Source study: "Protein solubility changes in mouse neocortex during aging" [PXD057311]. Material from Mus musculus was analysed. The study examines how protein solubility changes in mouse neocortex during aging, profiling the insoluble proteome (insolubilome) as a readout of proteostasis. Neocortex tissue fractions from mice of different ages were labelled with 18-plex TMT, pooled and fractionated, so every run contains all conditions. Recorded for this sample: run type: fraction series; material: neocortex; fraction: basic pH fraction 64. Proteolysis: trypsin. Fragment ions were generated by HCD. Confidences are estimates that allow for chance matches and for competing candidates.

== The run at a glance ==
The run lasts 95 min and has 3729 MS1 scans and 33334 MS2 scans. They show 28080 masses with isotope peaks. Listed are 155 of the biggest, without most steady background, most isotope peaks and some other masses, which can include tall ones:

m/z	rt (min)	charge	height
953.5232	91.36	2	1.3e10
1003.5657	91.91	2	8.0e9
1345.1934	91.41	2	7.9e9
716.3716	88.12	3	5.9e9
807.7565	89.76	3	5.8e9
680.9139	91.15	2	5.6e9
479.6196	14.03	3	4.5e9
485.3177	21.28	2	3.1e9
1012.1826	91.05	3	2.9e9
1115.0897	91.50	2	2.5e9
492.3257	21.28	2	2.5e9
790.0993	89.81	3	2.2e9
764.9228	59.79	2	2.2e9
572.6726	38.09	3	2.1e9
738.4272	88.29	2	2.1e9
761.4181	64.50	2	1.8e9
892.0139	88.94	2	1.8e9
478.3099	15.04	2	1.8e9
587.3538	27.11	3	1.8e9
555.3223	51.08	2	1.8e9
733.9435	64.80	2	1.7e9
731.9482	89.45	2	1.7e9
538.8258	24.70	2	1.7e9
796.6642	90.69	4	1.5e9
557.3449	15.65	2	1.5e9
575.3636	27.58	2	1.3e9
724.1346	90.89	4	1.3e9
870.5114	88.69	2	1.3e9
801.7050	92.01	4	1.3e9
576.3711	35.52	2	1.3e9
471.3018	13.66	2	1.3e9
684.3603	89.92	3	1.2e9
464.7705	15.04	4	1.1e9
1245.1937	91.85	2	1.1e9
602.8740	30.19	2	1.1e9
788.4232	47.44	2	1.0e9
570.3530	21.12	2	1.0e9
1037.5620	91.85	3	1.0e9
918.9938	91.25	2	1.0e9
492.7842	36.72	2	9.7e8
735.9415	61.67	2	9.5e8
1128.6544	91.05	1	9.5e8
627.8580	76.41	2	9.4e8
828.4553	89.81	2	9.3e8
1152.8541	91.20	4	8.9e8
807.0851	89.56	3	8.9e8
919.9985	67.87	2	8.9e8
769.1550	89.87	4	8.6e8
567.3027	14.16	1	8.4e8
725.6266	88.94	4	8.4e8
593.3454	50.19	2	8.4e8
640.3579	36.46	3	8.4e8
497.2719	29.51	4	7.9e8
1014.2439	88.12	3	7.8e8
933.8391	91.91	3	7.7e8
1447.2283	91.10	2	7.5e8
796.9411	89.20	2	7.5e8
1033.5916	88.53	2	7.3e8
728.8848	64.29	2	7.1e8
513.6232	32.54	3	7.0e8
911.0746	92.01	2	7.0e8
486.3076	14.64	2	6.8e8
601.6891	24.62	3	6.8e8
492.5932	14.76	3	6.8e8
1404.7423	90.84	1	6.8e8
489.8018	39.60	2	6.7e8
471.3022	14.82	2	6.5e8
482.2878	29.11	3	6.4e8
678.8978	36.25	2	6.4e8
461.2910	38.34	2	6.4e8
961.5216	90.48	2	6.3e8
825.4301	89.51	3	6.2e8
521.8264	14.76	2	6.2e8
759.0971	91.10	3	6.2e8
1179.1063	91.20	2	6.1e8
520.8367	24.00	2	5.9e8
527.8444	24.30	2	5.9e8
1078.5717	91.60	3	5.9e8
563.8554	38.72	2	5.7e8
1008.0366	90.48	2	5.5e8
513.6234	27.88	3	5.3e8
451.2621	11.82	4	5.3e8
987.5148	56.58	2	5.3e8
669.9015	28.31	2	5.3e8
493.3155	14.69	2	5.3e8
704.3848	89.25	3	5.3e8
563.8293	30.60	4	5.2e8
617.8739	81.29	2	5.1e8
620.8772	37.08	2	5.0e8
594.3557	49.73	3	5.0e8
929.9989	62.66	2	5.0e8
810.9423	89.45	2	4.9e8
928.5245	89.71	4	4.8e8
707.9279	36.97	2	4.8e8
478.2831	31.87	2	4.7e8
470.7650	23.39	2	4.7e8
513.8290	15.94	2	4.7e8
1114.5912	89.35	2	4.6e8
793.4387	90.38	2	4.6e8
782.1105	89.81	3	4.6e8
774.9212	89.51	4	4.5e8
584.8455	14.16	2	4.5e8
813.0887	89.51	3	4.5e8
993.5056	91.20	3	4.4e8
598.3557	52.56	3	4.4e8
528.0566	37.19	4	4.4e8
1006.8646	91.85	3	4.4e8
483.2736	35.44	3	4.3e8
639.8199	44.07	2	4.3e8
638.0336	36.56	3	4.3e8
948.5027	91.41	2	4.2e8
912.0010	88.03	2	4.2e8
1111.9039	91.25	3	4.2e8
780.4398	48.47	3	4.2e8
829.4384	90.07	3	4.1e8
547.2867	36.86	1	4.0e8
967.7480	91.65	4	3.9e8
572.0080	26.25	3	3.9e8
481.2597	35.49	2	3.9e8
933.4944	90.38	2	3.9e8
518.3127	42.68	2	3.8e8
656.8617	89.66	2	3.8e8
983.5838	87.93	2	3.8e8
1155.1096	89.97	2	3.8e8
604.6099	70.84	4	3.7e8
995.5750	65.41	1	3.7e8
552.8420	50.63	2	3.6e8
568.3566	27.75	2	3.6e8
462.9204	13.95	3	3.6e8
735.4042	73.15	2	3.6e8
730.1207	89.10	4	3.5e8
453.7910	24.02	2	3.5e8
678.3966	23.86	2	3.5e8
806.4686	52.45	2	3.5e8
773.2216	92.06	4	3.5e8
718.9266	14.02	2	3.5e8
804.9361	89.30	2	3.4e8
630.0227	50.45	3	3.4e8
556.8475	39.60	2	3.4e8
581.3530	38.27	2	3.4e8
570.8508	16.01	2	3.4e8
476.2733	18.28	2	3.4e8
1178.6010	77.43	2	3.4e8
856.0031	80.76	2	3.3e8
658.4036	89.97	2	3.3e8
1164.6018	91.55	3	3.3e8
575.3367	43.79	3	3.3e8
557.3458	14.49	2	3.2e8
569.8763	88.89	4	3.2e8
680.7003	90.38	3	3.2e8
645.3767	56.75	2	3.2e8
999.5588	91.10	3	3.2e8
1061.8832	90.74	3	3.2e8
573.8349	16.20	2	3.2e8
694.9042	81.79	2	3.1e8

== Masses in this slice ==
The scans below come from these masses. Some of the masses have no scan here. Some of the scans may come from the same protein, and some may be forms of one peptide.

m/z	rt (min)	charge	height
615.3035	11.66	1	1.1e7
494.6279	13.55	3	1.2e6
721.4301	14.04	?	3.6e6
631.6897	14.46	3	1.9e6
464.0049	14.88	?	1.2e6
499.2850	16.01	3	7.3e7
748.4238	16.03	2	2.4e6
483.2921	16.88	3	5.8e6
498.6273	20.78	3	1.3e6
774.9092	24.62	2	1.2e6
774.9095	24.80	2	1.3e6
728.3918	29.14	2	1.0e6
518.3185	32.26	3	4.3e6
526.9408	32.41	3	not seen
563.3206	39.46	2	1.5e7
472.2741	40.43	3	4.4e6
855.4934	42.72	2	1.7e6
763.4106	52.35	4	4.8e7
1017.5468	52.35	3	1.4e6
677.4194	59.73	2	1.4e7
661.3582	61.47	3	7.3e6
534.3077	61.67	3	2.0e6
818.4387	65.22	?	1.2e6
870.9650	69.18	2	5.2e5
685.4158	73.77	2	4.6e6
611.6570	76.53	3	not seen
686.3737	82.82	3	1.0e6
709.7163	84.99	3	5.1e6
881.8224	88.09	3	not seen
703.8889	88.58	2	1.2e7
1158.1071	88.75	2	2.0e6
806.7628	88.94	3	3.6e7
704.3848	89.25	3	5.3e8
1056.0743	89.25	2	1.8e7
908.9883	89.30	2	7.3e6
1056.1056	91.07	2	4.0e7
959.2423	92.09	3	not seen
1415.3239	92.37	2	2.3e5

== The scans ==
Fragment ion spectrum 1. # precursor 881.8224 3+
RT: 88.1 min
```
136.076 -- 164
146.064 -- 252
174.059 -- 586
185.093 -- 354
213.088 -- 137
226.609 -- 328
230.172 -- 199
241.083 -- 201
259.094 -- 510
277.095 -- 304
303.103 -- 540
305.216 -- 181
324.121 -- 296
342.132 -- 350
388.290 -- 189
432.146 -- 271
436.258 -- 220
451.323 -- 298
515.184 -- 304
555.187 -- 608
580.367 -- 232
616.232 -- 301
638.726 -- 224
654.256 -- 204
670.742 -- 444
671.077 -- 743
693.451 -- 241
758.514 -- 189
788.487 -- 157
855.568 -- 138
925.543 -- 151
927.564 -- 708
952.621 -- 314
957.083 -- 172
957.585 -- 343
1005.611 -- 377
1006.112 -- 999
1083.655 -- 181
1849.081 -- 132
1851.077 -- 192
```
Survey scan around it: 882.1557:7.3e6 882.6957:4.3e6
Ranking: {"(ac)-MEETTPPLQAGSK(tmtpro)PHLEK(tmtpro)": "confident"}
Source protein: Tubulin polyglutamylase complex subunit 2 (Tpgs2, Q66JT5)
Ion assignments:
- 927.564: y5
- 174.059: b1
- 303.103: b2
- 1005.611: y13^2
- 957.585: y12^2+i
- 515.184: b4-18
- 616.232: b5-18
- 451.323: y1
- 432.146: b3
- 146.064: a1
- 693.451: y3
- 580.367: y2
- 436.258: internal-PPLQ
- 305.216: intact tag
- 957.083: y12^2

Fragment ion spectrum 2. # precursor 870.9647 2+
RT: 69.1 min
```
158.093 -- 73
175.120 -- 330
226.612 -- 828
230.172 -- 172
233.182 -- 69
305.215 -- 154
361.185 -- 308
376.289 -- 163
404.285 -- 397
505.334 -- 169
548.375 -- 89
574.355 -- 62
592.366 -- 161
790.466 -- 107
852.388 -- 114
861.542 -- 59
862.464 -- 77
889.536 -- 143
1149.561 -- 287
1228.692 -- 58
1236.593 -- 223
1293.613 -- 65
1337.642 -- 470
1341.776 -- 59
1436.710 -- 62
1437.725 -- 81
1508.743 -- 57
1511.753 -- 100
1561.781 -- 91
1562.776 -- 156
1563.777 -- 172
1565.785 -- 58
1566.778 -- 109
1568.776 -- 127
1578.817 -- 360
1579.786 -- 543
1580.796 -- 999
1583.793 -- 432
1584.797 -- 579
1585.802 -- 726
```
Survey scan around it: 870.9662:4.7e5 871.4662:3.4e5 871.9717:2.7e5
Ranking: {"(tmtpro)-VTSPTVFSQEGER": "confident"}
Source protein: Histamine H1 receptor (Hrh1, P70174)
Ion assignments:
- 1337.642: y12
- 404.285: b1
- 175.120: y1
- 361.185: y3
- 1149.561: y10
- 1236.593: y11
- 505.334: b2
- 376.289: a1
- 592.366: b3
- 305.215: intact tag
- 889.536: b6
- 852.388: y7
- 790.466: b5
- 158.093: y1-17
- 574.355: b3-18
- 861.542: a6

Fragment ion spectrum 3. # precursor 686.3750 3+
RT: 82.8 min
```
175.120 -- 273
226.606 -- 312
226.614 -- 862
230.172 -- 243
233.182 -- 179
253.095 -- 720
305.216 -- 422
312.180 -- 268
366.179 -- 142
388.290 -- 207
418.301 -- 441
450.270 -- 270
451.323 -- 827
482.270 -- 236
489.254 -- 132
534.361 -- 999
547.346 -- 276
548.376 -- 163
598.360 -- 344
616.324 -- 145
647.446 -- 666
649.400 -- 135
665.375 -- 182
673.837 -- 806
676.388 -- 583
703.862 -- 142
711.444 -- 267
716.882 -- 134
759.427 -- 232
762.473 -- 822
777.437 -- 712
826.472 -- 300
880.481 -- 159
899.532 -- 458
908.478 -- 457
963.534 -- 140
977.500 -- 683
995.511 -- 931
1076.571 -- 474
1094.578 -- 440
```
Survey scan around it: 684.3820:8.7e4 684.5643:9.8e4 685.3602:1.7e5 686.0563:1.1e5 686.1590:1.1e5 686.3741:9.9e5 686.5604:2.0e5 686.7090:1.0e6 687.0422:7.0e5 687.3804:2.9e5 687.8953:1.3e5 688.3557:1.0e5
Ranking: {"(tmtpro)-IEETMSVHDIM(ox)K(tmtpro)": "confident"}
Source protein: 480-kDa ankyrinG (Ank3, W6PPR4)
Ion assignments:
- 534.361: y2-64
- 995.511: b6
- 451.323: y1
- 762.473: y4-64
- 673.837: b9^2
- 253.095: internal-HD
- 777.437: b4
- 977.500: b6-18
- 647.446: y3-64
- 676.388: b3
- 1076.571: b7-18
- 899.532: y5-64
- 908.478: b5
- 418.301: b1
- 1094.578: b7
- 305.216: intact tag
- 598.360: y2
- 826.472: y4
- 547.346: b2
- 450.270: y5-64^2
- 711.444: y3
- 482.270: y5^2
- 759.427: b4-18
- 880.481: a5
- 616.324: b8^2
- 366.179: internal-HDI
- 963.534: y5

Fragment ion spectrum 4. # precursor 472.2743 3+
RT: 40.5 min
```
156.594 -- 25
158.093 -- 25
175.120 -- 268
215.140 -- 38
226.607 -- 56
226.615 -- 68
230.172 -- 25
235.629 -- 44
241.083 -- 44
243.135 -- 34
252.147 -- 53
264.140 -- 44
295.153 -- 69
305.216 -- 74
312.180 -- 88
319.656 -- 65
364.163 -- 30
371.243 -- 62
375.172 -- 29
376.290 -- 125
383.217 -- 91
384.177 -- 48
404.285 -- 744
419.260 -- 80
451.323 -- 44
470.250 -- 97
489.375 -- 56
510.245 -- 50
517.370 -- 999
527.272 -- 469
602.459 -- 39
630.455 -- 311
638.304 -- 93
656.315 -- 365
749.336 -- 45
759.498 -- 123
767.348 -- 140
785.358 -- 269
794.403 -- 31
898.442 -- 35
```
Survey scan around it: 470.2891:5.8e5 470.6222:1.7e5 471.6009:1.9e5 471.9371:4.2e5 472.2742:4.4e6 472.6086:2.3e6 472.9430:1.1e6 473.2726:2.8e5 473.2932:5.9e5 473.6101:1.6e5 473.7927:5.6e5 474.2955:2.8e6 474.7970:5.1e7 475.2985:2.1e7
Ranking: {"(tmtpro)-VLLEEGSAHR": "confident"}
Source protein: Ubiquitin-like protein 4A (Ubl4a, P21126)
Ion assignments:
- 517.370: b2
- 404.285: b1
- 527.272: y5
- 656.315: y6
- 630.455: b3
- 785.358: y7
- 175.120: y1
- 767.348: y7-18
- 376.290: a1
- 759.498: b4
- 470.250: y4
- 638.304: y6-18
- 383.217: y3
- 312.180: y2
- 305.216: intact tag
- 295.153: y2-17
- 319.656: y6-18^2
- 489.375: a2
- 510.245: y5-17
- 384.177: y7-18^2
- 235.629: y4^2
- 264.140: y5^2
- 602.459: a3
- 215.140: internal-LE-28
- 898.442: y8
- 243.135: internal-LE
- 158.093: y1-17
- 156.594: y2^2

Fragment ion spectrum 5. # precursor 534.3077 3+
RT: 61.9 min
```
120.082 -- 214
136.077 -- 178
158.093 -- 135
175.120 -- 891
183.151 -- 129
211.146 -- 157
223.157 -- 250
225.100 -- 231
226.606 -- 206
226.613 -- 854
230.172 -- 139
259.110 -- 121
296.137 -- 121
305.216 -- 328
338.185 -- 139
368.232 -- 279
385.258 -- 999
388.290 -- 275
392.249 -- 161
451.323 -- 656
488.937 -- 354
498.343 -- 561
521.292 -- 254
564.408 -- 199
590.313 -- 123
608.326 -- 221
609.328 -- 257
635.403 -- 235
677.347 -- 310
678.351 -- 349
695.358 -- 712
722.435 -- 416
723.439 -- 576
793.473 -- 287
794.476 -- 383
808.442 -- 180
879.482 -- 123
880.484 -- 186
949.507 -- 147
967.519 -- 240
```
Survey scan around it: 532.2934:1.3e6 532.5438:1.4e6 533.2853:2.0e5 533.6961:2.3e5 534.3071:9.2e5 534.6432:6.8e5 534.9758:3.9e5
Ranking: {"(tmtpro)-SESSLASHIPIR": "confident"}
Source protein: 480-kDa ankyrinG (Ank3, W6PPR4)
Ion assignments:
- 385.258: y3
- 175.120: y1
- 695.358: b4
- 498.343: y4
- 722.435: y6
- 305.216: intact tag
- 677.347: b4-18
- 793.473: y7
- 368.232: y3-17
- 521.292: b2
- 635.403: y5
- 225.100: internal-SH
- 608.326: b3
- 808.442: b5
- 392.249: b1
- 211.146: internal-IP
- 338.185: internal-SHI
- 158.093: y1-17
- 183.151: internal-IP-28
- 879.482: b6
- 590.313: b3-18
- 296.137: internal-ASH

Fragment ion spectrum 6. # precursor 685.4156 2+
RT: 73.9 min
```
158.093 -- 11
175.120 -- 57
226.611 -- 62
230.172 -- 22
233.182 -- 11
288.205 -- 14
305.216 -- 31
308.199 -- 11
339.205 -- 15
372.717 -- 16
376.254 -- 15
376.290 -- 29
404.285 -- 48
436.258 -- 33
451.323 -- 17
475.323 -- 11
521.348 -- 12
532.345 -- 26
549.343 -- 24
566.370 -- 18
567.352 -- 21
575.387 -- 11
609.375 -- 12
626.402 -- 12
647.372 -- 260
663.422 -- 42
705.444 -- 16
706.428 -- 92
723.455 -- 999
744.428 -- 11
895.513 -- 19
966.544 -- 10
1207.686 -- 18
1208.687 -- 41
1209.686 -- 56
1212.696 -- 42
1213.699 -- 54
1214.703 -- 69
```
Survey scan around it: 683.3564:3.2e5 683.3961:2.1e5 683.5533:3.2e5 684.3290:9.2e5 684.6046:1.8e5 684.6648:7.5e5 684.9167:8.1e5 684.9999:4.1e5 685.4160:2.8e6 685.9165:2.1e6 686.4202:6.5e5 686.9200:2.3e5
Ranking: {"(tmtpro)-VQDPPLQLR": "confident"}
Source protein: Glucocorticoid modulatory element-binding protein 2 (Gmeb2, P58929)
Ion assignments:
- 723.455: y6
- 647.372: b3
- 706.428: y6-17
- 175.120: y1
- 404.285: b1
- 436.258: internal-PPLQ
- 305.216: intact tag
- 376.290: a1
- 532.345: b2
- 549.343: internal-PPLQL
- 339.205: internal-PLQ
- 288.205: y2
- 626.402: y5
- 609.375: y5-17
- 308.199: internal-PPL
- 158.093: y1-17
- 744.428: b4
- 966.544: y8

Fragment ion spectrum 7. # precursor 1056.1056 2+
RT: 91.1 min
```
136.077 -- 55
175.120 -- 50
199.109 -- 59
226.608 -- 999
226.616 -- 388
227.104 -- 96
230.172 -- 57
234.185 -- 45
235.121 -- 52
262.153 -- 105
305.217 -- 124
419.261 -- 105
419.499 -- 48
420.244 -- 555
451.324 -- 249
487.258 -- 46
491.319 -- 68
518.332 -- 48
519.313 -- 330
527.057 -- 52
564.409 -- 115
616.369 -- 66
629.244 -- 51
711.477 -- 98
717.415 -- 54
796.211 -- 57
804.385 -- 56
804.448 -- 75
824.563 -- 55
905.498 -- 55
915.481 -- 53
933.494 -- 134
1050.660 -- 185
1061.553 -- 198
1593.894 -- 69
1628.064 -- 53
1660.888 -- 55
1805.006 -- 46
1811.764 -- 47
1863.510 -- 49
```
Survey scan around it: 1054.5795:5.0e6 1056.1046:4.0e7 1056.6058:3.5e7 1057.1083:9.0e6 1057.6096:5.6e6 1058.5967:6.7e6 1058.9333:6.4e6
Ranking: {"(tmtpro)-DVPTSEQPELFLK(tmtpro)": "confident"}
Source protein: Serine/threonine-protein phosphatase 2A 56 kDa regulatory subunit epsilon isoform (Ppp2r5e, Q61151)
Ion assignments:
- 420.244: b1
- 519.313: b2
- 451.324: y1
- 1061.553: b7
- 1050.660: y6
- 933.494: b6
- 305.217: intact tag
- 564.409: y2
- 711.477: y3
- 227.104: internal-PE
- 804.448: b5
- 491.319: a2
- 616.369: b3
- 199.109: internal-PT
- 1660.888: b12
- 905.498: a6
- 824.563: y4
- 717.415: b4
- 915.481: b6-18
- 487.258: internal-PELF

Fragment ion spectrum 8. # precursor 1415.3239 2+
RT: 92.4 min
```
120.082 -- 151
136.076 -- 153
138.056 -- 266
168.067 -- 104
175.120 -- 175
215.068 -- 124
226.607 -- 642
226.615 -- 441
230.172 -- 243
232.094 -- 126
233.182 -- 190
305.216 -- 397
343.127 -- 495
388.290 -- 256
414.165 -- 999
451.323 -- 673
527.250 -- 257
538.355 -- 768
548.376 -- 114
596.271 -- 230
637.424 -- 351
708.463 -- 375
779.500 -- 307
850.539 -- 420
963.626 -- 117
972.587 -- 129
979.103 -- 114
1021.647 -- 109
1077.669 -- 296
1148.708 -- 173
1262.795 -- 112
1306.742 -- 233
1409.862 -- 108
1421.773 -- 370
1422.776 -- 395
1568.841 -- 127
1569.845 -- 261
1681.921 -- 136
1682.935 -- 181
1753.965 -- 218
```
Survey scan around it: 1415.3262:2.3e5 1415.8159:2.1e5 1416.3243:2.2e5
Ranking: {"(ac)-GDQALSFLK(tmtpro)DFLAGGIAAAVSK(tmtpro)": "fairly confident"}
Source protein: ADP/ATP translocase 1 (Slc25a4, P48962)
Ion assignments:
- 414.165: b4
- 538.355: y2
- 451.323: y1
- 343.127: b3
- 850.539: y6
- 305.216: intact tag
- 1422.776: b10+i
- 708.463: y4
- 1421.773: b10
- 637.424: y3
- 779.500: y5
- 1077.669: y9
- 527.250: b5
- 1306.742: b9
- 596.271: b6-18
- 1682.935: b12+i
- 1148.708: y10
- 120.082: imm(F)
- 1681.921: b12
- 1568.841: b11
- 215.068: b2
- 963.626: y7

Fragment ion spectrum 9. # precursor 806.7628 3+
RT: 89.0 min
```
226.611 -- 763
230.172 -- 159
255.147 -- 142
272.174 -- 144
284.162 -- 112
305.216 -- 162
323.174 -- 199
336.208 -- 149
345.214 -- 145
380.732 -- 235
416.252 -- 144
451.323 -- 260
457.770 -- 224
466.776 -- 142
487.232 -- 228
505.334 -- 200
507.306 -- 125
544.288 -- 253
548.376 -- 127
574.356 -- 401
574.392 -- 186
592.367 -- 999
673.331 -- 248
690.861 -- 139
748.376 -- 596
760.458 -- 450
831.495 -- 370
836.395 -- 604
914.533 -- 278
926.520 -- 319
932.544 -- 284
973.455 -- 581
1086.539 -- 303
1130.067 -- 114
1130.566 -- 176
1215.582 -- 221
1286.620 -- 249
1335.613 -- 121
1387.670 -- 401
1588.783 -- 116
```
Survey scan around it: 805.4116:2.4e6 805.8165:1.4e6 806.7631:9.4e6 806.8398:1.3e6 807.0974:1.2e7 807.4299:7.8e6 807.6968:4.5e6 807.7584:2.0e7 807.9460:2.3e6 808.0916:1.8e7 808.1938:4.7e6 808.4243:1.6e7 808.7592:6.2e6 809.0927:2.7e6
Ranking: {"(tmtpro)-SLSPAATVTAELHYEQGSPR": "confident"}
Source protein: Phospholipid transfer protein C2CD2L (C2cd2l, Q80X80)
Ion assignments:
- 592.367: b3
- 836.395: y7
- 973.455: y8
- 760.458: b5
- 1387.670: y12
- 574.356: b3-18
- 831.495: b6
- 1086.539: y9
- 932.544: b7
- 914.533: b7-18
- 544.288: y5
- 1286.620: y11
- 673.331: y6
- 487.232: y8^2
- 1215.582: y10
- 505.334: b2
- 305.216: intact tag
- 272.174: y2
- 255.147: y2-17

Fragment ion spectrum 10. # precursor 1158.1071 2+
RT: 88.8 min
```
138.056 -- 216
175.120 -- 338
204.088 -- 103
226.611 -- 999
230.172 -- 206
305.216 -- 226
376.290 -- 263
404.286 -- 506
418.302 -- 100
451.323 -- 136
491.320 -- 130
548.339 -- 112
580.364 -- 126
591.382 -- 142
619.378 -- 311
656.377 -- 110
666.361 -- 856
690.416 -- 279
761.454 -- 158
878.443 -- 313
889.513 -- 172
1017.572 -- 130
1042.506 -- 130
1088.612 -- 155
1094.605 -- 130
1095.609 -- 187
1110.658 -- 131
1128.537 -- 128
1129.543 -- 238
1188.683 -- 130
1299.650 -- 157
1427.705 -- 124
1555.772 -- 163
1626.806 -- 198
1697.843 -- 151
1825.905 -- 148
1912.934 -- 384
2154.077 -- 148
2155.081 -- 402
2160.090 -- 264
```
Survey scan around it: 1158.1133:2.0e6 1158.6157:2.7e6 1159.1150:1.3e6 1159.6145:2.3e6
Ranking: {"(tmtpro)-VSGAAAQQAVSYPDNLTYR": "confident"}
Source protein: Diacylglycerol O-acyltransferase 1 (Dgat1, Q9Z2A7)
Ion assignments:
- 666.361: y5
- 404.286: b1
- 175.120: y1
- 878.443: y7
- 619.378: b4
- 690.416: b5
- 376.290: a1
- 305.216: intact tag
- 889.513: b7
- 761.454: b6
- 1088.612: b9
- 591.382: a4
- 1017.572: b8
- 491.320: b2
- 1128.537: y9
- 548.339: b3

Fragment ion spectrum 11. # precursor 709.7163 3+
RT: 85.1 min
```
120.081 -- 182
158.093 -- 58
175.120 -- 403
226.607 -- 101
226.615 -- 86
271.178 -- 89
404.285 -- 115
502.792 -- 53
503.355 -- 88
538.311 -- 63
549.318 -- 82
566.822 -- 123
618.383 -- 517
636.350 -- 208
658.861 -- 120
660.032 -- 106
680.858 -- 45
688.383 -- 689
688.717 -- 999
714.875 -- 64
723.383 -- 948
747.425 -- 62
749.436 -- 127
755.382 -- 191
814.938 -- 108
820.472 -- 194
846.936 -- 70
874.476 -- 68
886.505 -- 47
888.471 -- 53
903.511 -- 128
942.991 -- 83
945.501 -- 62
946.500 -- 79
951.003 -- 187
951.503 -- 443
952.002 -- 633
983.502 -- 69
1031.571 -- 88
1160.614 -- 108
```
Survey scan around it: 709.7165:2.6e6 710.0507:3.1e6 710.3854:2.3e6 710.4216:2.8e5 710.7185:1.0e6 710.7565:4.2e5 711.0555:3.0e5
Ranking: {"(tmtpro)-VVDEREQM(ox)AISGGFIR": "confident"}
Source protein: Synaptosomal-associated protein 25 (Snap25, P60879)
Ion assignments:
- 688.717: p-64^3+i
- 723.383: y13-64^2
- 688.383: p-64^3
- 618.383: b3
- 175.120: y1
- 636.350: y6
- 820.472: y8
- 755.382: y13^2
- 120.081: imm(F)
- 903.511: y9-64
- 749.436: y7
- 404.285: b1
- 1160.614: y11-64
- 271.178: y2-17
- 1031.571: y10-64
- 503.355: b2
- 549.318: y5
- 846.936: b13^2
- 747.425: b4
- 158.093: y1-17
- 886.505: b5-17

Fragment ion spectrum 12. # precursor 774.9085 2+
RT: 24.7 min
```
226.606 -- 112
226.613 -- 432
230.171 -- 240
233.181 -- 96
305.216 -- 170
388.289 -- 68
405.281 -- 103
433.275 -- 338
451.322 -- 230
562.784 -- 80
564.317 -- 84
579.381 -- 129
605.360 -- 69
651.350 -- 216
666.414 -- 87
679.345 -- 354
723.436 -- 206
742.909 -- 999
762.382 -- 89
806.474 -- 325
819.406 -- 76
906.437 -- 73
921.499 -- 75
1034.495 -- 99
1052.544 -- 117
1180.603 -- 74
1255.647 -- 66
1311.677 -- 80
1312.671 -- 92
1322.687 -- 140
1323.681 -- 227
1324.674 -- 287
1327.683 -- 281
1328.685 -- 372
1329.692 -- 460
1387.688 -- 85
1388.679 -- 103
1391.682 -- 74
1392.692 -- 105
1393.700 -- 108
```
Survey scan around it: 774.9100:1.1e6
Ranking: {"(tmtpro)-QMDM(ox)GSQK(tmtpro)": "confident"}
Source protein: Centriole, cilia and spindle-associated protein (Ccsap, Q8QZT2)
Ion assignments:
- 742.909: p-64^2
- 679.345: b3
- 433.275: b1
- 806.474: y5-64
- 451.322: y1
- 651.350: a3
- 723.436: y4
- 305.216: intact tag
- 579.381: y2
- 1052.544: y7-64
- 405.281: a1
- 1034.495: b7-64
- 762.382: b4-64
- 666.414: y3
- 564.317: b2
- 819.406: b5-64
- 921.499: y6-64
- 906.437: b6-64

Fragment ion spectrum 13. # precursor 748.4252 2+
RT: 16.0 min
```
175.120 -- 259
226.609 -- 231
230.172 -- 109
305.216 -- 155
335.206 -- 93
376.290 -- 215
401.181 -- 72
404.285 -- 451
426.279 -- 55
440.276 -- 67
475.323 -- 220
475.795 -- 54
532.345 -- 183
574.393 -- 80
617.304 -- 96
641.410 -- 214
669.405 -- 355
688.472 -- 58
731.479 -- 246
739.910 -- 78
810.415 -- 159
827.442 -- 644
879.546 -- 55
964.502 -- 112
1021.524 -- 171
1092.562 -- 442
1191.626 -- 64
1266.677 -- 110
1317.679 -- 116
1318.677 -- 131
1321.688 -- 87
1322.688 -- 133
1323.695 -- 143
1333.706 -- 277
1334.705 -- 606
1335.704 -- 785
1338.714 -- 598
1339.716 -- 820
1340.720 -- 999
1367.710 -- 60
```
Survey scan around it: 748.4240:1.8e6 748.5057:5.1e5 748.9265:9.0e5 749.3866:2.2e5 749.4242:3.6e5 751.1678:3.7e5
Ranking: {"(tmtpro)-VAGHPLAQNER": "confident"}
Source protein: Sorting nexin-3 (Snx3, O70492)
Ion assignments:
- 827.442: y7
- 404.285: b1
- 1092.562: y10
- 669.405: b4
- 175.120: y1
- 475.323: b2
- 376.290: a1
- 641.410: a4
- 532.345: b3
- 1021.524: y9
- 810.415: y7-17
- 305.216: intact tag
- 964.502: y8
- 617.304: y5
- 739.910: p-17^2
- 401.181: y3-17
- 440.276: b6^2
- 879.546: b6
- 475.795: b7^2

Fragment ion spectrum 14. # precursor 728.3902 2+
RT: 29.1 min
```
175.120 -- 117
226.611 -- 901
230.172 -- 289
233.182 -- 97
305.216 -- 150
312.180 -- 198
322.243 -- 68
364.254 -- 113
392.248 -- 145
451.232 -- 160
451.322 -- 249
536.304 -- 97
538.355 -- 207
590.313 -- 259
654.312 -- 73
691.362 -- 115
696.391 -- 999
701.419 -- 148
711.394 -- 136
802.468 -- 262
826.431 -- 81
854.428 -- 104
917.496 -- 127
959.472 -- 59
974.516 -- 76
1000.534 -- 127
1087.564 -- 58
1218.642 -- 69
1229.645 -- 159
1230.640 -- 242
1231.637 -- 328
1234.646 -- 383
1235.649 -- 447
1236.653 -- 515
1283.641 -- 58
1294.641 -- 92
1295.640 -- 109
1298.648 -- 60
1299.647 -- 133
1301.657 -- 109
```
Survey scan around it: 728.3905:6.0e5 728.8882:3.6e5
Ranking: {"(tmtpro)-SM(ox)DTYSK(tmtpro)": "confident"}
Source protein: Guided entry of tail-anchored proteins factor CAMLG (Camlg, P49070)
Ion assignments:
- 696.391: p-64^2
- 802.468: y4
- 590.313: b3-64
- 451.322: y1
- 538.355: y2
- 305.216: intact tag
- 701.419: y3
- 392.248: b1
- 1000.534: y6-64
- 917.496: y5
- 691.362: b4-64
- 364.254: a1
- 854.428: b5-64
- 654.312: b3

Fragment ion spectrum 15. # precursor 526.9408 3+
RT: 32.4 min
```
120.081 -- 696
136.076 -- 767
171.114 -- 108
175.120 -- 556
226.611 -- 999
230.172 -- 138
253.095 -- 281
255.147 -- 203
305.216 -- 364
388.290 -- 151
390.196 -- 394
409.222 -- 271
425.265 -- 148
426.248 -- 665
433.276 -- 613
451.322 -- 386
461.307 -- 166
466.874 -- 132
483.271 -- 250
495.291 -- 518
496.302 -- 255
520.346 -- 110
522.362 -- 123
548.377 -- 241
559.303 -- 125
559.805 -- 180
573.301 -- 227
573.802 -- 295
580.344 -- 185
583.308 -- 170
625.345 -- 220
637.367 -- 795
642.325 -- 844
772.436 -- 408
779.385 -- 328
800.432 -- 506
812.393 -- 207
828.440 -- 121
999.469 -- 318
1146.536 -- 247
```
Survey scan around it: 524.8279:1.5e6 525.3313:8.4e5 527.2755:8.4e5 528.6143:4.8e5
Ranking: {"(tmtpro)-QFGYHDTPGPR": "confident"}
Source protein: Zinc finger and SCAN domain-containing protein 21 (Zscan21, Q07231)
Ion assignments:
- 642.325: y6
- 637.367: b3
- 136.076: imm(Y)
- 120.081: imm(F)
- 426.248: y4
- 433.276: b1
- 175.120: y1
- 800.432: b4
- 772.436: a4
- 390.196: y7^2
- 305.216: intact tag
- 779.385: y7
- 999.469: y9
- 253.095: internal-HD
- 409.222: y4-17
- 1146.536: y10
- 255.147: y2-17
- 580.344: b2

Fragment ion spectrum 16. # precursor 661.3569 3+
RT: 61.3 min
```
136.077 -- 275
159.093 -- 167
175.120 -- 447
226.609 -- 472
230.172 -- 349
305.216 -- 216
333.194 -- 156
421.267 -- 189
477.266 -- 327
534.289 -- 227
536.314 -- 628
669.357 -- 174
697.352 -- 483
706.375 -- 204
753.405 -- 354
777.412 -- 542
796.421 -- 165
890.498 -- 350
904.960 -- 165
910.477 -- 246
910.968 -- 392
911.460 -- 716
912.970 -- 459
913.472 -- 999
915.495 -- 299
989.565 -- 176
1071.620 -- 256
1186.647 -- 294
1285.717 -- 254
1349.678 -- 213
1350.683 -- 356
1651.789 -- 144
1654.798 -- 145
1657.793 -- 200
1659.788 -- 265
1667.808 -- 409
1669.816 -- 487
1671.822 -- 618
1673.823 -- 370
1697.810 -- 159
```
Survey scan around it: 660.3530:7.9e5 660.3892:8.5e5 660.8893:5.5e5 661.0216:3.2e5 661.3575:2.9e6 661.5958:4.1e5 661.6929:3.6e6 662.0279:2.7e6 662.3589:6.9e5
Ranking: {"(tmtpro)-GDGYVDTESK(tmtpro)FR": "confident"}
Source protein: Selenoprotein W (Selenow, P63300)
Ion assignments:
- 536.314: y6^2
- 697.352: b4
- 175.120: y1
- 753.405: y10^2
- 477.266: b2
- 1186.647: y7
- 136.077: imm(Y)
- 1071.620: y6
- 1285.717: y8
- 534.289: b3
- 305.216: intact tag
- 421.267: y4^2
- 669.357: a4
- 796.421: b5

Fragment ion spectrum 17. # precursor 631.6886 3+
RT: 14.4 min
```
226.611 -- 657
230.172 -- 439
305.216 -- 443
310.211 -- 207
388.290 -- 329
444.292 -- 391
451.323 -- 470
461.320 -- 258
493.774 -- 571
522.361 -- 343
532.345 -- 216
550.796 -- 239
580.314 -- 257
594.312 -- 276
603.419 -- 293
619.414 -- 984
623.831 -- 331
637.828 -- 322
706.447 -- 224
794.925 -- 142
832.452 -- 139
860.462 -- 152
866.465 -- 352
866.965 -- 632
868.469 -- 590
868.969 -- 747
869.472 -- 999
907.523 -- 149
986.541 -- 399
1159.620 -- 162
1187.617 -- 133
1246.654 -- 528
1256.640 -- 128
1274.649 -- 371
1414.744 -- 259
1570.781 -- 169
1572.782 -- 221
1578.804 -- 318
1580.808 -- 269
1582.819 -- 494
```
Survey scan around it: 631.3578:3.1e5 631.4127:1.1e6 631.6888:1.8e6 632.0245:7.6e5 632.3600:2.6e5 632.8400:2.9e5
Ranking: {"(tmtpro)-RPGQQDNSSPAK(tmtpro)": "confident"}
Source protein: Serine/threonine-protein kinase WNK2 (Wnk2, Q3UH66)
Ion assignments:
- 619.414: y3
- 493.774: b6^2
- 1246.654: a9
- 451.323: y1
- 305.216: intact tag
- 986.541: b6
- 1274.649: b9
- 522.361: y2
- 637.828: b9^2
- 594.312: b8^2
- 1414.744: y11-18
- 461.320: b1
- 550.796: b7^2
- 706.447: y4
- 310.211: y3^2
- 1159.620: a8
- 907.523: y6
- 1187.617: b8
- 1256.640: b9-18

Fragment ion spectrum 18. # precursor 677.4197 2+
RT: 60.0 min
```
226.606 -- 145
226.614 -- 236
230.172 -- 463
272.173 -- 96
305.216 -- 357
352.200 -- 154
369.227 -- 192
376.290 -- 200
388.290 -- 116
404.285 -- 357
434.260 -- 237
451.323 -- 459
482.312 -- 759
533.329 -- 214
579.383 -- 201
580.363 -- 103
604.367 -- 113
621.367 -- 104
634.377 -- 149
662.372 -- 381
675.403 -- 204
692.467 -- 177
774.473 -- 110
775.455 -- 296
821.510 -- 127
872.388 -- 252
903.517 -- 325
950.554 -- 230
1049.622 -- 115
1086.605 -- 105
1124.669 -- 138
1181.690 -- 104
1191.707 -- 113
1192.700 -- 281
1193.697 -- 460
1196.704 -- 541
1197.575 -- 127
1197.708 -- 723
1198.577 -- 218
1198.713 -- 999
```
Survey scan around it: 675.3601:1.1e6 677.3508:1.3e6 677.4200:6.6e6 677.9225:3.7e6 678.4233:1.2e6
Ranking: {"(tmtpro)-ELGAVEK(tmtpro)": "leaning"}
Source protein: Nucleoporin NUP188 (Nup188, Q6ZQH8), if the peptide is right
Ion assignments:
- 451.323: y1
- 305.216: intact tag
- 903.517: b6
- 434.260: b1
- 675.403: b4
- 604.367: b3
- 774.473: b5
- 580.363: y2

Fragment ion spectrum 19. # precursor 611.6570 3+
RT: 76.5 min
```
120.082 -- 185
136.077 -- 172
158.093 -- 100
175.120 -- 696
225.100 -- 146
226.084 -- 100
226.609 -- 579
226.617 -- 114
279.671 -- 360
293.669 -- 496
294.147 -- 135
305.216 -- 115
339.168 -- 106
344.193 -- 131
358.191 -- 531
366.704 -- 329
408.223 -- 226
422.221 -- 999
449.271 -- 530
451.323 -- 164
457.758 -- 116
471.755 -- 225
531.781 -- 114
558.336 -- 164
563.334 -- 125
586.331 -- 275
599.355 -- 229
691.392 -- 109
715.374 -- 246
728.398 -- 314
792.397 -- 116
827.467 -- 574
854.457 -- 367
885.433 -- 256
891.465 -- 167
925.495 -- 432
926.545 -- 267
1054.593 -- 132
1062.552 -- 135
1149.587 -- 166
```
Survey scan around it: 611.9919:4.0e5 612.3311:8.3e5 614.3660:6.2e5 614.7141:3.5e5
Ranking: {"(tmtpro)-SGHEQVVEM(ox)LLDR": "confident"}
Source protein: 480-kDa ankyrinG (Ank3, W6PPR4)
Ion assignments:
- 422.221: b5^2
- 175.120: y1
- 827.467: y7-64
- 358.191: b4^2
- 449.271: b2
- 293.669: b3^2
- 728.398: y6-64
- 586.331: b3
- 715.374: b4
- 599.355: y5-64
- 471.755: b6^2
- 891.465: y7
- 558.336: a3
- 1054.593: y9-64
- 792.397: y6
- 305.216: intact tag
- 158.093: y1-17

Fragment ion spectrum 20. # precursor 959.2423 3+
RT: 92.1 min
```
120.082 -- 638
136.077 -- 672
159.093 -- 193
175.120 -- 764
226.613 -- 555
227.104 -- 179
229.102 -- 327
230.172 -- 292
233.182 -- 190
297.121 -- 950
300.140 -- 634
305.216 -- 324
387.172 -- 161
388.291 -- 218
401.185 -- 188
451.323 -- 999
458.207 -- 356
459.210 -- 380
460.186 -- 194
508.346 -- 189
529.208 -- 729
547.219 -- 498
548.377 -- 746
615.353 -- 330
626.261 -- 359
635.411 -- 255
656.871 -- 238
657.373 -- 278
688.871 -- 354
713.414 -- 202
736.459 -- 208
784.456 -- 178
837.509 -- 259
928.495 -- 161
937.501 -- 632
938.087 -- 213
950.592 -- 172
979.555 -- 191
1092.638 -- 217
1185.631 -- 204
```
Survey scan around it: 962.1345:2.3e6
Ranking: {"(tmtpro)-ELTLM(ox)ALHM(ox)IPLILLTTSPK(tmtpro)": "confident"}
Source protein: NADH-ubiquinone oxidoreductase chain 4 (Mtnd4, P03911)
Ion assignments:
- 451.323: y1
- 548.377: y2
- 688.871: b9^2
- 615.353: b8^2
- 305.216: intact tag
- 837.509: y5
- 635.411: y3
- 1092.638: b7
- 736.459: y4
- 979.555: b6
- 950.592: y6

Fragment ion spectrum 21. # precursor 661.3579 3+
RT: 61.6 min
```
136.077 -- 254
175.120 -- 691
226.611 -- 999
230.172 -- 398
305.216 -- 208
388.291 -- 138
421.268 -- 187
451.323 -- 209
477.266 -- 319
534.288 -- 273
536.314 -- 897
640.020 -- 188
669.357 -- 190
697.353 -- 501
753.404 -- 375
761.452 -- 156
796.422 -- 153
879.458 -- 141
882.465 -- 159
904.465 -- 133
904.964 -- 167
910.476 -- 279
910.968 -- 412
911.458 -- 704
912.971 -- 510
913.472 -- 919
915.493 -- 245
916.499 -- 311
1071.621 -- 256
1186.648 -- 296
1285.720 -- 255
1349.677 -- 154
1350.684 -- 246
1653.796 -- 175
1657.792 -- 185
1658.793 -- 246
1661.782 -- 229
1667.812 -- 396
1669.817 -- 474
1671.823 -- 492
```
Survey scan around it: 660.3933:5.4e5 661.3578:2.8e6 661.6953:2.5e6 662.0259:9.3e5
The same precursor as scan 16 and at about the same time. Shared peaks include that scan's b5, y1, y4^2, y6, y6^2, y7, y8 and y10^2.
Ranking: {"(tmtpro)-GDGYVDTESK(tmtpro)FR": "confident"}
Source protein: Selenoprotein W (Selenow, P63300)
Ion assignments:
- 536.314: y6^2
- 911.458: b6
- 175.120: y1
- 697.353: b4
- 753.404: y10^2
- 477.266: b2
- 1186.648: y7
- 534.288: b3
- 1071.621: y6
- 1285.720: y8
- 136.077: imm(Y)
- 305.216: intact tag
- 669.357: a4
- 421.268: y4^2
- 796.422: b5

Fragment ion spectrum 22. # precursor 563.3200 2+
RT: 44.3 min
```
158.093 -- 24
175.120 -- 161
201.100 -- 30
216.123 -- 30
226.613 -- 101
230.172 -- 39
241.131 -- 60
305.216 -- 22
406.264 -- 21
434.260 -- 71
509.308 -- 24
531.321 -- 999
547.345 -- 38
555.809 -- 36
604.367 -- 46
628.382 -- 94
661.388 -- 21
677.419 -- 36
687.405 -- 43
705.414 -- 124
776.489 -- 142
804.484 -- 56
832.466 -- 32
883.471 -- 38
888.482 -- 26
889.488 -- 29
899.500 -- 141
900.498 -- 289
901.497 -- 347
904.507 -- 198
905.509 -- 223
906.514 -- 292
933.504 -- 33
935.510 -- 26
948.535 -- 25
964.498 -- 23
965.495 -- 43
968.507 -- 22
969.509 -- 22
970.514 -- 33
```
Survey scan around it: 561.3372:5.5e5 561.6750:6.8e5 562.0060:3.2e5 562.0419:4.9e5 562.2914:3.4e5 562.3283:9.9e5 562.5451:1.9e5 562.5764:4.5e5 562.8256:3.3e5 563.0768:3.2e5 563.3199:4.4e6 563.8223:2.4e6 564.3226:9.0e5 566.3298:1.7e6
Ranking: {"(tmtpro)-ELGTVM(ox)R": "confident"}
Source protein: Calmodulin-1 (Calm1, P0DP26) (or a close relative)
Ion assignments:
- 531.321: p-64^2
- 175.120: y1
- 776.489: a5
- 705.414: b4
- 628.382: y6-64
- 434.260: b1
- 804.484: b5
- 604.367: b3
- 687.405: b4-18
- 547.345: b2
- 677.419: a4
- 933.504: b6-18
- 158.093: y1-17
- 305.216: intact tag
- 406.264: a1

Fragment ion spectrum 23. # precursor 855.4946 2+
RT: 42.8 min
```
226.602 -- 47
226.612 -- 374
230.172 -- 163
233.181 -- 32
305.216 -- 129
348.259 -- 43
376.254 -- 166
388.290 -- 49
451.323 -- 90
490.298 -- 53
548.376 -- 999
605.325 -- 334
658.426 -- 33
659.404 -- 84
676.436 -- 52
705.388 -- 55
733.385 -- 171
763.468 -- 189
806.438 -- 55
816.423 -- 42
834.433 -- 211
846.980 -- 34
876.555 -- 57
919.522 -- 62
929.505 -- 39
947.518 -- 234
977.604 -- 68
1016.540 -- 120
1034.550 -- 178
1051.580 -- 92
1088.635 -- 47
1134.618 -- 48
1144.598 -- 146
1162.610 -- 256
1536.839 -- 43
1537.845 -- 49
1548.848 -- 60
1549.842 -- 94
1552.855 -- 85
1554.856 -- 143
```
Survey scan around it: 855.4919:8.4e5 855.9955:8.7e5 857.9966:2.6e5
Ranking: {"(tmtpro)-ANDQTLSQPK(tmtpro)": "confident"}
Source protein: Histamine H1 receptor (Hrh1, P70174)
Ion assignments:
- 548.376: y2
- 605.325: b3
- 1162.610: b8
- 947.518: b6
- 834.433: b5
- 763.468: y4
- 1034.550: b7
- 733.385: b4
- 376.254: b1
- 1144.598: b8-18
- 305.216: intact tag
- 1016.540: b7-18
- 451.323: y1
- 659.404: y3-17
- 977.604: y6
- 919.522: a6
- 876.555: y5
- 806.438: a5
- 705.388: a4
- 490.298: b2
- 676.436: y3
- 1134.618: a8
- 1088.635: y7-17
- 348.259: a1
- 816.423: b5-18
- 929.505: b6-18
- 846.980: p-17^2
- 658.426: y3-18

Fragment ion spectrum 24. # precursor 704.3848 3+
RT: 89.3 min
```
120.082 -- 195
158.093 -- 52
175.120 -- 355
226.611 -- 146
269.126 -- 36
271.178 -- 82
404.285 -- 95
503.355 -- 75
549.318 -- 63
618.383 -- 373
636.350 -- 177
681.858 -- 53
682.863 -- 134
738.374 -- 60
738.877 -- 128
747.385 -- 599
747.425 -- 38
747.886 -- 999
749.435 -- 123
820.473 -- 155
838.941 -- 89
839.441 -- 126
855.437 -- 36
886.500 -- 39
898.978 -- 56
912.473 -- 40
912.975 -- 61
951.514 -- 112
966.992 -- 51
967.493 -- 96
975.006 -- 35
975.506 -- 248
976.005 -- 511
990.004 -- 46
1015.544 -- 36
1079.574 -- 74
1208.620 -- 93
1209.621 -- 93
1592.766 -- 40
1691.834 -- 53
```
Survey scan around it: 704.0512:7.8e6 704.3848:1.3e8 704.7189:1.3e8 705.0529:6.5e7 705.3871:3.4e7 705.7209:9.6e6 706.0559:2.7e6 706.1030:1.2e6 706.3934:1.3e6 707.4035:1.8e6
Relative to scan 11, this peptide measures about 15.99 Da lighter. The peaks in common include scan 11's b2, b3, b4, y1, y5, y6, y7 and y8. Shifted by that mass, divided by the ion's charge: that scan's b13^2 to 838.941, y13^2 to 747.385.
Ranking: {"(tmtpro)-VVDEREQMAISGGFIR": "confident"}
Source protein: Synaptosomal-associated protein 25 (Snap25, P60879)
Ion assignments:
- 747.886: y13^2+i
- 747.385: y13^2
- 618.383: b3
- 175.120: y1
- 120.082: imm(F)
- 636.350: y6
- 820.473: y8
- 682.863: y12^2
- 738.877: y13-17^2
- 839.441: b13^2+i
- 749.435: y7
- 951.514: y9
- 404.285: b1
- 1209.621: y11+i
- 1208.620: y11
- 838.941: b13^2
- 271.178: y2-17
- 503.355: b2
- 1079.574: y10
- 549.318: y5
- 912.975: b14^2+i
- 738.374: y13-18^2
- 681.858: b9^2
- 158.093: y1-17
- 912.473: b14^2
- 886.500: b5-17
- 747.425: b4
- 1015.544: b6-17

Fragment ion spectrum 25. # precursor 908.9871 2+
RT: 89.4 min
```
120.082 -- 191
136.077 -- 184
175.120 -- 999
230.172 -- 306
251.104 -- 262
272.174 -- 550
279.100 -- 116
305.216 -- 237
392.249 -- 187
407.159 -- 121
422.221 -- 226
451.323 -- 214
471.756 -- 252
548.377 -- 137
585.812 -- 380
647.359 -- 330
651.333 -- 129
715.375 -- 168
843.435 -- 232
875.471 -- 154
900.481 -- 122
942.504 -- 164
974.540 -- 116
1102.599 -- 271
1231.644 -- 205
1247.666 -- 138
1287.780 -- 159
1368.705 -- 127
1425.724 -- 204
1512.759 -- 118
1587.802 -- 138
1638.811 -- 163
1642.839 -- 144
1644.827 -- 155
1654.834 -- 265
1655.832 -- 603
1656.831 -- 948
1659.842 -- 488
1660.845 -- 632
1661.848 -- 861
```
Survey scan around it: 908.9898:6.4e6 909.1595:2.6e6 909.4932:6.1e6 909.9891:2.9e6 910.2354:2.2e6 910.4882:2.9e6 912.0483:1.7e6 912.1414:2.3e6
Compared with scan 19, this peptide measures about 15.99 Da lighter. Recurring here: scan 19's b4, b6^2 and y1. Moved by the same mass: scan 19's y7 to 875.471.
Ranking: {"(tmtpro)-SGHEQVVEMLLDR": "confident"}
Source protein: 480-kDa ankyrinG (Ank3, W6PPR4)
Ion assignments:
- 175.120: y1
- 585.812: b8^2
- 647.359: y5
- 1102.599: y9
- 471.756: b6^2
- 305.216: intact tag
- 843.435: b5
- 1231.644: y10
- 1425.724: y12
- 392.249: b1
- 715.375: b4
- 942.504: b6
- 875.471: y7
- 651.333: b9^2
- 1368.705: y11
- 900.481: p-17^2
- 974.540: y8

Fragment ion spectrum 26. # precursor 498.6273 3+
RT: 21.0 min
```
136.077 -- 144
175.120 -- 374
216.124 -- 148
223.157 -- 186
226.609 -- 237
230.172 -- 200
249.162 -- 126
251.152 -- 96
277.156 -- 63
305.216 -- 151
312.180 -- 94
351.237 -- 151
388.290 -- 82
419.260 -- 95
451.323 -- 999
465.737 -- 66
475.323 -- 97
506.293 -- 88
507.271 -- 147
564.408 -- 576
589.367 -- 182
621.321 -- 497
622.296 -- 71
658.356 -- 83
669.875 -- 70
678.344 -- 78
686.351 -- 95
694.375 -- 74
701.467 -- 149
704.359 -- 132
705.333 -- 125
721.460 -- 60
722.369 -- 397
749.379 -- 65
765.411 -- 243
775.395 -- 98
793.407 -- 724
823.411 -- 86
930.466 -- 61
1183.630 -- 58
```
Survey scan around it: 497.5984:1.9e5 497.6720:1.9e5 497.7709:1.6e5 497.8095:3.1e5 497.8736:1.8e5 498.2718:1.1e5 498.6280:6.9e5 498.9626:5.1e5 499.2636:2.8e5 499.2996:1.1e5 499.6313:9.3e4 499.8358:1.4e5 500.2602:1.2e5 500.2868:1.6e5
Ranking: {"(tmtpro)-NSDTAHIK(tmtpro)": "confident"}
Source protein: AT-rich interactive domain-containing protein 4B (Arid4b, A2CG63)
Ion assignments:
- 451.323: y1
- 793.407: b5
- 564.408: y2
- 621.321: b3
- 722.369: b4
- 765.411: a5
- 223.157: internal-HI-28
- 351.237: y3^2
- 305.216: intact tag
- 701.467: y3
- 704.359: b4-18
- 775.395: b5-18
- 251.152: internal-HI
- 419.260: b1
- 506.293: b2
- 694.375: a4
- 465.737: b6^2
- 930.466: b6

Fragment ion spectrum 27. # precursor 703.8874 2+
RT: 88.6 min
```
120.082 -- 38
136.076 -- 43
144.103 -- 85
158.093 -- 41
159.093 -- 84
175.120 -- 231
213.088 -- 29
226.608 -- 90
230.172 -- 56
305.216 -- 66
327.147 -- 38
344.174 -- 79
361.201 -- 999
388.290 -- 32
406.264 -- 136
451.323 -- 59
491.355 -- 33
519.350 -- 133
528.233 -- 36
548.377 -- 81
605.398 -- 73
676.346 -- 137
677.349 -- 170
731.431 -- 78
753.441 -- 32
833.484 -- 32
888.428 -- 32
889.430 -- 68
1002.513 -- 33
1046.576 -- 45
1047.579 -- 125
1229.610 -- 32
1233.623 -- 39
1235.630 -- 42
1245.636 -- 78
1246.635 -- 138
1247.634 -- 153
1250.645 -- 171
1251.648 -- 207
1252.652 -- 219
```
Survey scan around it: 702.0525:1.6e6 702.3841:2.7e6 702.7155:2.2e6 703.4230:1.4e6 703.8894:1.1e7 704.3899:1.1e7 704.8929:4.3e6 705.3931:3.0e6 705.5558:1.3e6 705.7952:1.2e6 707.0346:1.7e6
Ranking: {"(tmtpro)-TLPDTVDWR": "confident"}
Source protein: Cathepsin S (Ctss, O70370)
Ion assignments:
- 361.201: y2
- 175.120: y1
- 676.346: y5
- 406.264: b1
- 519.350: b2
- 159.093: imm(W)
- 344.174: y2-17
- 731.431: b4
- 305.216: intact tag
- 1046.576: b7
- 158.093: y1-17
- 528.233: internal-PDTVD
- 491.355: a2
- 888.428: y7
- 213.088: internal-PD

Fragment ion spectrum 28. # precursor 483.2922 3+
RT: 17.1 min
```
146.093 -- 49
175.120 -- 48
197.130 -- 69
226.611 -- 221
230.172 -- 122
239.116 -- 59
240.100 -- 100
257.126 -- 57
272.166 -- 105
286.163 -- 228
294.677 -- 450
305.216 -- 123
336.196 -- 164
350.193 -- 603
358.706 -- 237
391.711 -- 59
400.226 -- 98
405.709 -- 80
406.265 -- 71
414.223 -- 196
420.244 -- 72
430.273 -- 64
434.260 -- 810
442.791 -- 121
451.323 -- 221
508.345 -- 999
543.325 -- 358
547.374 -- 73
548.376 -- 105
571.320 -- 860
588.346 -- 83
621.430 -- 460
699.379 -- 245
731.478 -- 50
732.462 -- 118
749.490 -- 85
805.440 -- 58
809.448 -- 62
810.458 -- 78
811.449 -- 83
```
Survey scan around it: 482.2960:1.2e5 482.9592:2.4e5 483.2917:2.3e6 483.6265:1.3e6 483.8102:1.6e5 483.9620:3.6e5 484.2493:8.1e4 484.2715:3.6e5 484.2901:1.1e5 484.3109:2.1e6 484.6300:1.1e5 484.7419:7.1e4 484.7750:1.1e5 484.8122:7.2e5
Ranking: {"(tmtpro)-EHQQLGK(tmtpro)": "confident"}
Source protein: Citramalyl-CoA lyase, mitochondrial (Clybl, Q8R4N0)
Ion assignments:
- 508.345: y2
- 571.320: b2
- 434.260: b1
- 350.193: b3^2
- 621.430: y3
- 543.325: a2
- 699.379: b3
- 286.163: b2^2
- 451.323: y1
- 414.223: b4^2
- 305.216: intact tag
- 732.462: y4-17
- 749.490: y4
- 405.709: b4-17^2
- 406.265: a1
- 257.126: internal-QQ
- 731.478: y4-18

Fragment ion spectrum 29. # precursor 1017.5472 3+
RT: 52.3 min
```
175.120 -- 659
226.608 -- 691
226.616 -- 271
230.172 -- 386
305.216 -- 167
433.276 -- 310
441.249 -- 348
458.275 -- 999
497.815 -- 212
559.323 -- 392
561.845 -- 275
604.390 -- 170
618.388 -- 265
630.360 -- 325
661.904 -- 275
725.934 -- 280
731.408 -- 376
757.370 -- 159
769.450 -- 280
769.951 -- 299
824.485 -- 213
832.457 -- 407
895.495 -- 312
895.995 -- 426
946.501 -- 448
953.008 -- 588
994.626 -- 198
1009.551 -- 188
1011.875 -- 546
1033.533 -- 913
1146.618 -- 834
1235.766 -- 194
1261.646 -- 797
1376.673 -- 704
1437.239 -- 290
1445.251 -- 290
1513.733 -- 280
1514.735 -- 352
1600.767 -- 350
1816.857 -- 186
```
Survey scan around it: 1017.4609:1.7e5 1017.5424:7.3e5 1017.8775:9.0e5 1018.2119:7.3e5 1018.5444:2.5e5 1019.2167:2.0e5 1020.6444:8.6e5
Ranking: {"(tmtpro)-QK(tmtpro)EAGLSQSHDDLSNTTATPSVR": "confident"}
Source protein: Phospholipid transfer protein C2CD2L (C2cd2l, Q80X80)
Ion assignments:
- 458.275: y4
- 1033.533: y10
- 1146.618: y11
- 1261.646: y12
- 1376.673: y13
- 175.120: y1
- 953.008: b12^2
- 1011.875: p-17^3
- 946.501: y9
- 895.995: b11^2+i
- 832.457: y8
- 559.323: y5
- 731.408: y7
- 1514.735: y14+i
- 1600.767: y15
- 441.249: y4-17
- 630.360: y6
- 895.495: b11^2
- 433.276: b1
- 769.951: b9^2+i
- 725.934: b8^2
- 769.450: b9^2
- 1513.733: y14
- 661.904: b7^2
- 561.845: b5^2
- 618.388: b6^2
- 497.815: b3^2
- 994.626: b3
- 1235.766: b6
- 1009.551: b13^2
- 305.216: intact tag
- 757.370: y14^2

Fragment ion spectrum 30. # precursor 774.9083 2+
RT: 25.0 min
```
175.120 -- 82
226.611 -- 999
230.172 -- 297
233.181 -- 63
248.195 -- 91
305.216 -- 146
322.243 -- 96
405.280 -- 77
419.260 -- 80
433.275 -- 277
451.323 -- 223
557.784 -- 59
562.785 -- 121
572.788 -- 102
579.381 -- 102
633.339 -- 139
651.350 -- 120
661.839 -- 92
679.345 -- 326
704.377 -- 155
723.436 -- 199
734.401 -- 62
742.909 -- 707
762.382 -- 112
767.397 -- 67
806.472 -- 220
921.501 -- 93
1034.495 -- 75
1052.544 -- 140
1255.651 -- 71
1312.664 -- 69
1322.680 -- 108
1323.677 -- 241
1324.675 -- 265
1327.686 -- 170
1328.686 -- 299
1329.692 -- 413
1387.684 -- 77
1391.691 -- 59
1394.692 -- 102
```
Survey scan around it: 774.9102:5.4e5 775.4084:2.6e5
The same precursor as scan 12 and at about the same time. Shared peaks include that scan's b1, b3, y1, y2 and y4.
Ranking: {"(tmtpro)-QMDM(ox)GSQK(tmtpro)": "confident"}
Source protein: Centriole, cilia and spindle-associated protein (Ccsap, Q8QZT2)
Ion assignments:
- 742.909: p-64^2
- 679.345: b3
- 433.275: b1
- 451.323: y1
- 806.472: y5-64
- 723.436: y4
- 305.216: intact tag
- 1052.544: y7-64
- 651.350: a3
- 762.382: b4-64
- 579.381: y2
- 921.501: y6-64
- 405.280: a1
- 1034.495: b7-64

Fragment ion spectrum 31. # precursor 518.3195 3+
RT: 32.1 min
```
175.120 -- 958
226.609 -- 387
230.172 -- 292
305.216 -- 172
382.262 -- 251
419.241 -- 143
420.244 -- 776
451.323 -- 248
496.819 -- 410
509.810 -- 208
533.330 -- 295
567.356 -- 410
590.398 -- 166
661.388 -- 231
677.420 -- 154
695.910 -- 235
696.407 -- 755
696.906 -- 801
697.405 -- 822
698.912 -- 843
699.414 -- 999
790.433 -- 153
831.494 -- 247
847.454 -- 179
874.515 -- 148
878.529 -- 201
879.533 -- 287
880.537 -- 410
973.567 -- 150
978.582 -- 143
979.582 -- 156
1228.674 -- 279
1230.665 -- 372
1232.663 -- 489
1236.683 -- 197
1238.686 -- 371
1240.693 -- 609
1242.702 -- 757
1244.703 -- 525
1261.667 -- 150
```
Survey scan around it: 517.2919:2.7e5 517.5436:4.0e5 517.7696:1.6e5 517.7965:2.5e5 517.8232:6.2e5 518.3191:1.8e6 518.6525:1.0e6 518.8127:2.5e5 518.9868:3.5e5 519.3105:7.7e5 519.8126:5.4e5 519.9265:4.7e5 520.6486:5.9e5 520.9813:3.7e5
Ranking: {"(tmtpro)-DIQEGVK(tmtpro)R": "confident"}
Source protein: Mitochondrial mRNA pseudouridine synthase Rpusd3 (Rpusd3, Q14AI6)
Ion assignments:
- 175.120: y1
- 420.244: b1
- 567.356: y7^2
- 533.330: b2
- 382.262: y4^2
- 661.388: b3
- 847.454: b5
- 305.216: intact tag
- 590.398: y2-17
- 790.433: b4

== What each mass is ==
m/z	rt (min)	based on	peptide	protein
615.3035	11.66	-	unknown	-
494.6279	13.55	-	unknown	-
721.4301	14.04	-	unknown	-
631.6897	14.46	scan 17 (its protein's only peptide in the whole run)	(tmtpro)-RPGQQDNSSPAK(tmtpro)	Wnk2 (rests on one peptide)
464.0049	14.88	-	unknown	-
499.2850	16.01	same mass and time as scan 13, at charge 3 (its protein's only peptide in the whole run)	(tmtpro)-VAGHPLAQNER	Snx3 (rests on one peptide)
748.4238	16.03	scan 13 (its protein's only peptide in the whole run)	(tmtpro)-VAGHPLAQNER	Snx3 (rests on one peptide)
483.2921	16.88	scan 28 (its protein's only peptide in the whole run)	(tmtpro)-EHQQLGK(tmtpro)	Clybl (rests on one peptide)
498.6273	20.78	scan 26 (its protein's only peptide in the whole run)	(tmtpro)-NSDTAHIK(tmtpro)	Arid4b (rests on one peptide)
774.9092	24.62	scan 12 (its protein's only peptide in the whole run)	(tmtpro)-QMDM(ox)GSQK(tmtpro)	Ccsap (rests on one peptide)
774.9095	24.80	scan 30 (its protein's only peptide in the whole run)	(tmtpro)-QMDM(ox)GSQK(tmtpro)	Ccsap (rests on one peptide)
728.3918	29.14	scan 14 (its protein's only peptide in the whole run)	(tmtpro)-SM(ox)DTYSK(tmtpro)	Camlg (rests on one peptide)
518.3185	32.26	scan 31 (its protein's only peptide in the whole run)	(tmtpro)-DIQEGVK(tmtpro)R	Rpusd3 (rests on one peptide)
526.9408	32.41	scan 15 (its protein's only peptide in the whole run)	(tmtpro)-QFGYHDTPGPR	Zscan21 (rests on one peptide)
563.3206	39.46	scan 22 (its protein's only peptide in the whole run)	(tmtpro)-ELGTVM(ox)R	Calm1 (or a close relative) (rests on one peptide)
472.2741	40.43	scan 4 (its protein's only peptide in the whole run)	(tmtpro)-VLLEEGSAHR	Ubl4a (rests on one peptide)
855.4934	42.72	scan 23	(tmtpro)-ANDQTLSQPK(tmtpro)	Hrh1
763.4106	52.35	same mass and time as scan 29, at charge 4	(tmtpro)-QK(tmtpro)EAGLSQSHDDLSNTTATPSVR	C2cd2l
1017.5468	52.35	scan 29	(tmtpro)-QK(tmtpro)EAGLSQSHDDLSNTTATPSVR	C2cd2l
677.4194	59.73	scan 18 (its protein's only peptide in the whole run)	(tmtpro)-ELGAVEK(tmtpro) (uncertain)	Nup188, if the peptide is right (rests on one peptide)
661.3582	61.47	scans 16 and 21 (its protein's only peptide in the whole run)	(tmtpro)-GDGYVDTESK(tmtpro)FR	Selenow (rests on one peptide)
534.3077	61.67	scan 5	(tmtpro)-SESSLASHIPIR	Ank3
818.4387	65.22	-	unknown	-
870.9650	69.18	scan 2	(tmtpro)-VTSPTVFSQEGER	Hrh1
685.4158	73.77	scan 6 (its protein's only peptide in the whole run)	(tmtpro)-VQDPPLQLR	Gmeb2 (rests on one peptide)
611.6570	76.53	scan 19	(tmtpro)-SGHEQVVEM(ox)LLDR	Ank3
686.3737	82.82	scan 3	(tmtpro)-IEETMSVHDIM(ox)K(tmtpro)	Ank3
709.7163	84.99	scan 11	(tmtpro)-VVDEREQM(ox)AISGGFIR	Snap25
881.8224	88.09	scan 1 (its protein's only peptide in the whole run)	(ac)-MEETTPPLQAGSK(tmtpro)PHLEK(tmtpro)	Tpgs2 (rests on one peptide)
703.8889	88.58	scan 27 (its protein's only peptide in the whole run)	(tmtpro)-TLPDTVDWR	Ctss (rests on one peptide)
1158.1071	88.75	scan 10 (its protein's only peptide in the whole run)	(tmtpro)-VSGAAAQQAVSYPDNLTYR	Dgat1 (rests on one peptide)
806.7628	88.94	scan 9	(tmtpro)-SLSPAATVTAELHYEQGSPR	C2cd2l
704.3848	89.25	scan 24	(tmtpro)-VVDEREQMAISGGFIR	Snap25
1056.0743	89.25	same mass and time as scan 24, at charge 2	(tmtpro)-VVDEREQMAISGGFIR	Snap25
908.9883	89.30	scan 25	(tmtpro)-SGHEQVVEMLLDR	Ank3
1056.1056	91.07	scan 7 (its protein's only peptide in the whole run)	(tmtpro)-DVPTSEQPELFLK(tmtpro)	Ppp2r5e (rests on one peptide)
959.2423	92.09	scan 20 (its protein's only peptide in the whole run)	(tmtpro)-ELTLM(ox)ALHM(ox)IPLILLTTSPK(tmtpro)	Mtnd4 (rests on one peptide)
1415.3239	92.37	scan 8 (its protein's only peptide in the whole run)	(ac)-GDQALSFLK(tmtpro)DFLAGGIAAAVSK(tmtpro)	Slc25a4 (rests on one peptide)

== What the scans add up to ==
- Scans 2 and 23: 2 peptides of Histamine H1 receptor (Hrh1, P70174). These scans cover residues 282-294 and 322-331 of its 488 residues.
- Scans 3, 5, 19 and 25: 3 peptides of 480-kDa ankyrinG (Ank3, W6PPR4). These scans cover residues 311-323, 2257-2268 and 2942-2953 of its 4332 residues.
- Scans 9 and 29: 2 peptides of Phospholipid transfer protein C2CD2L (C2cd2l, Q80X80). These scans cover residues 394-413 and 654-676 of its 706 residues.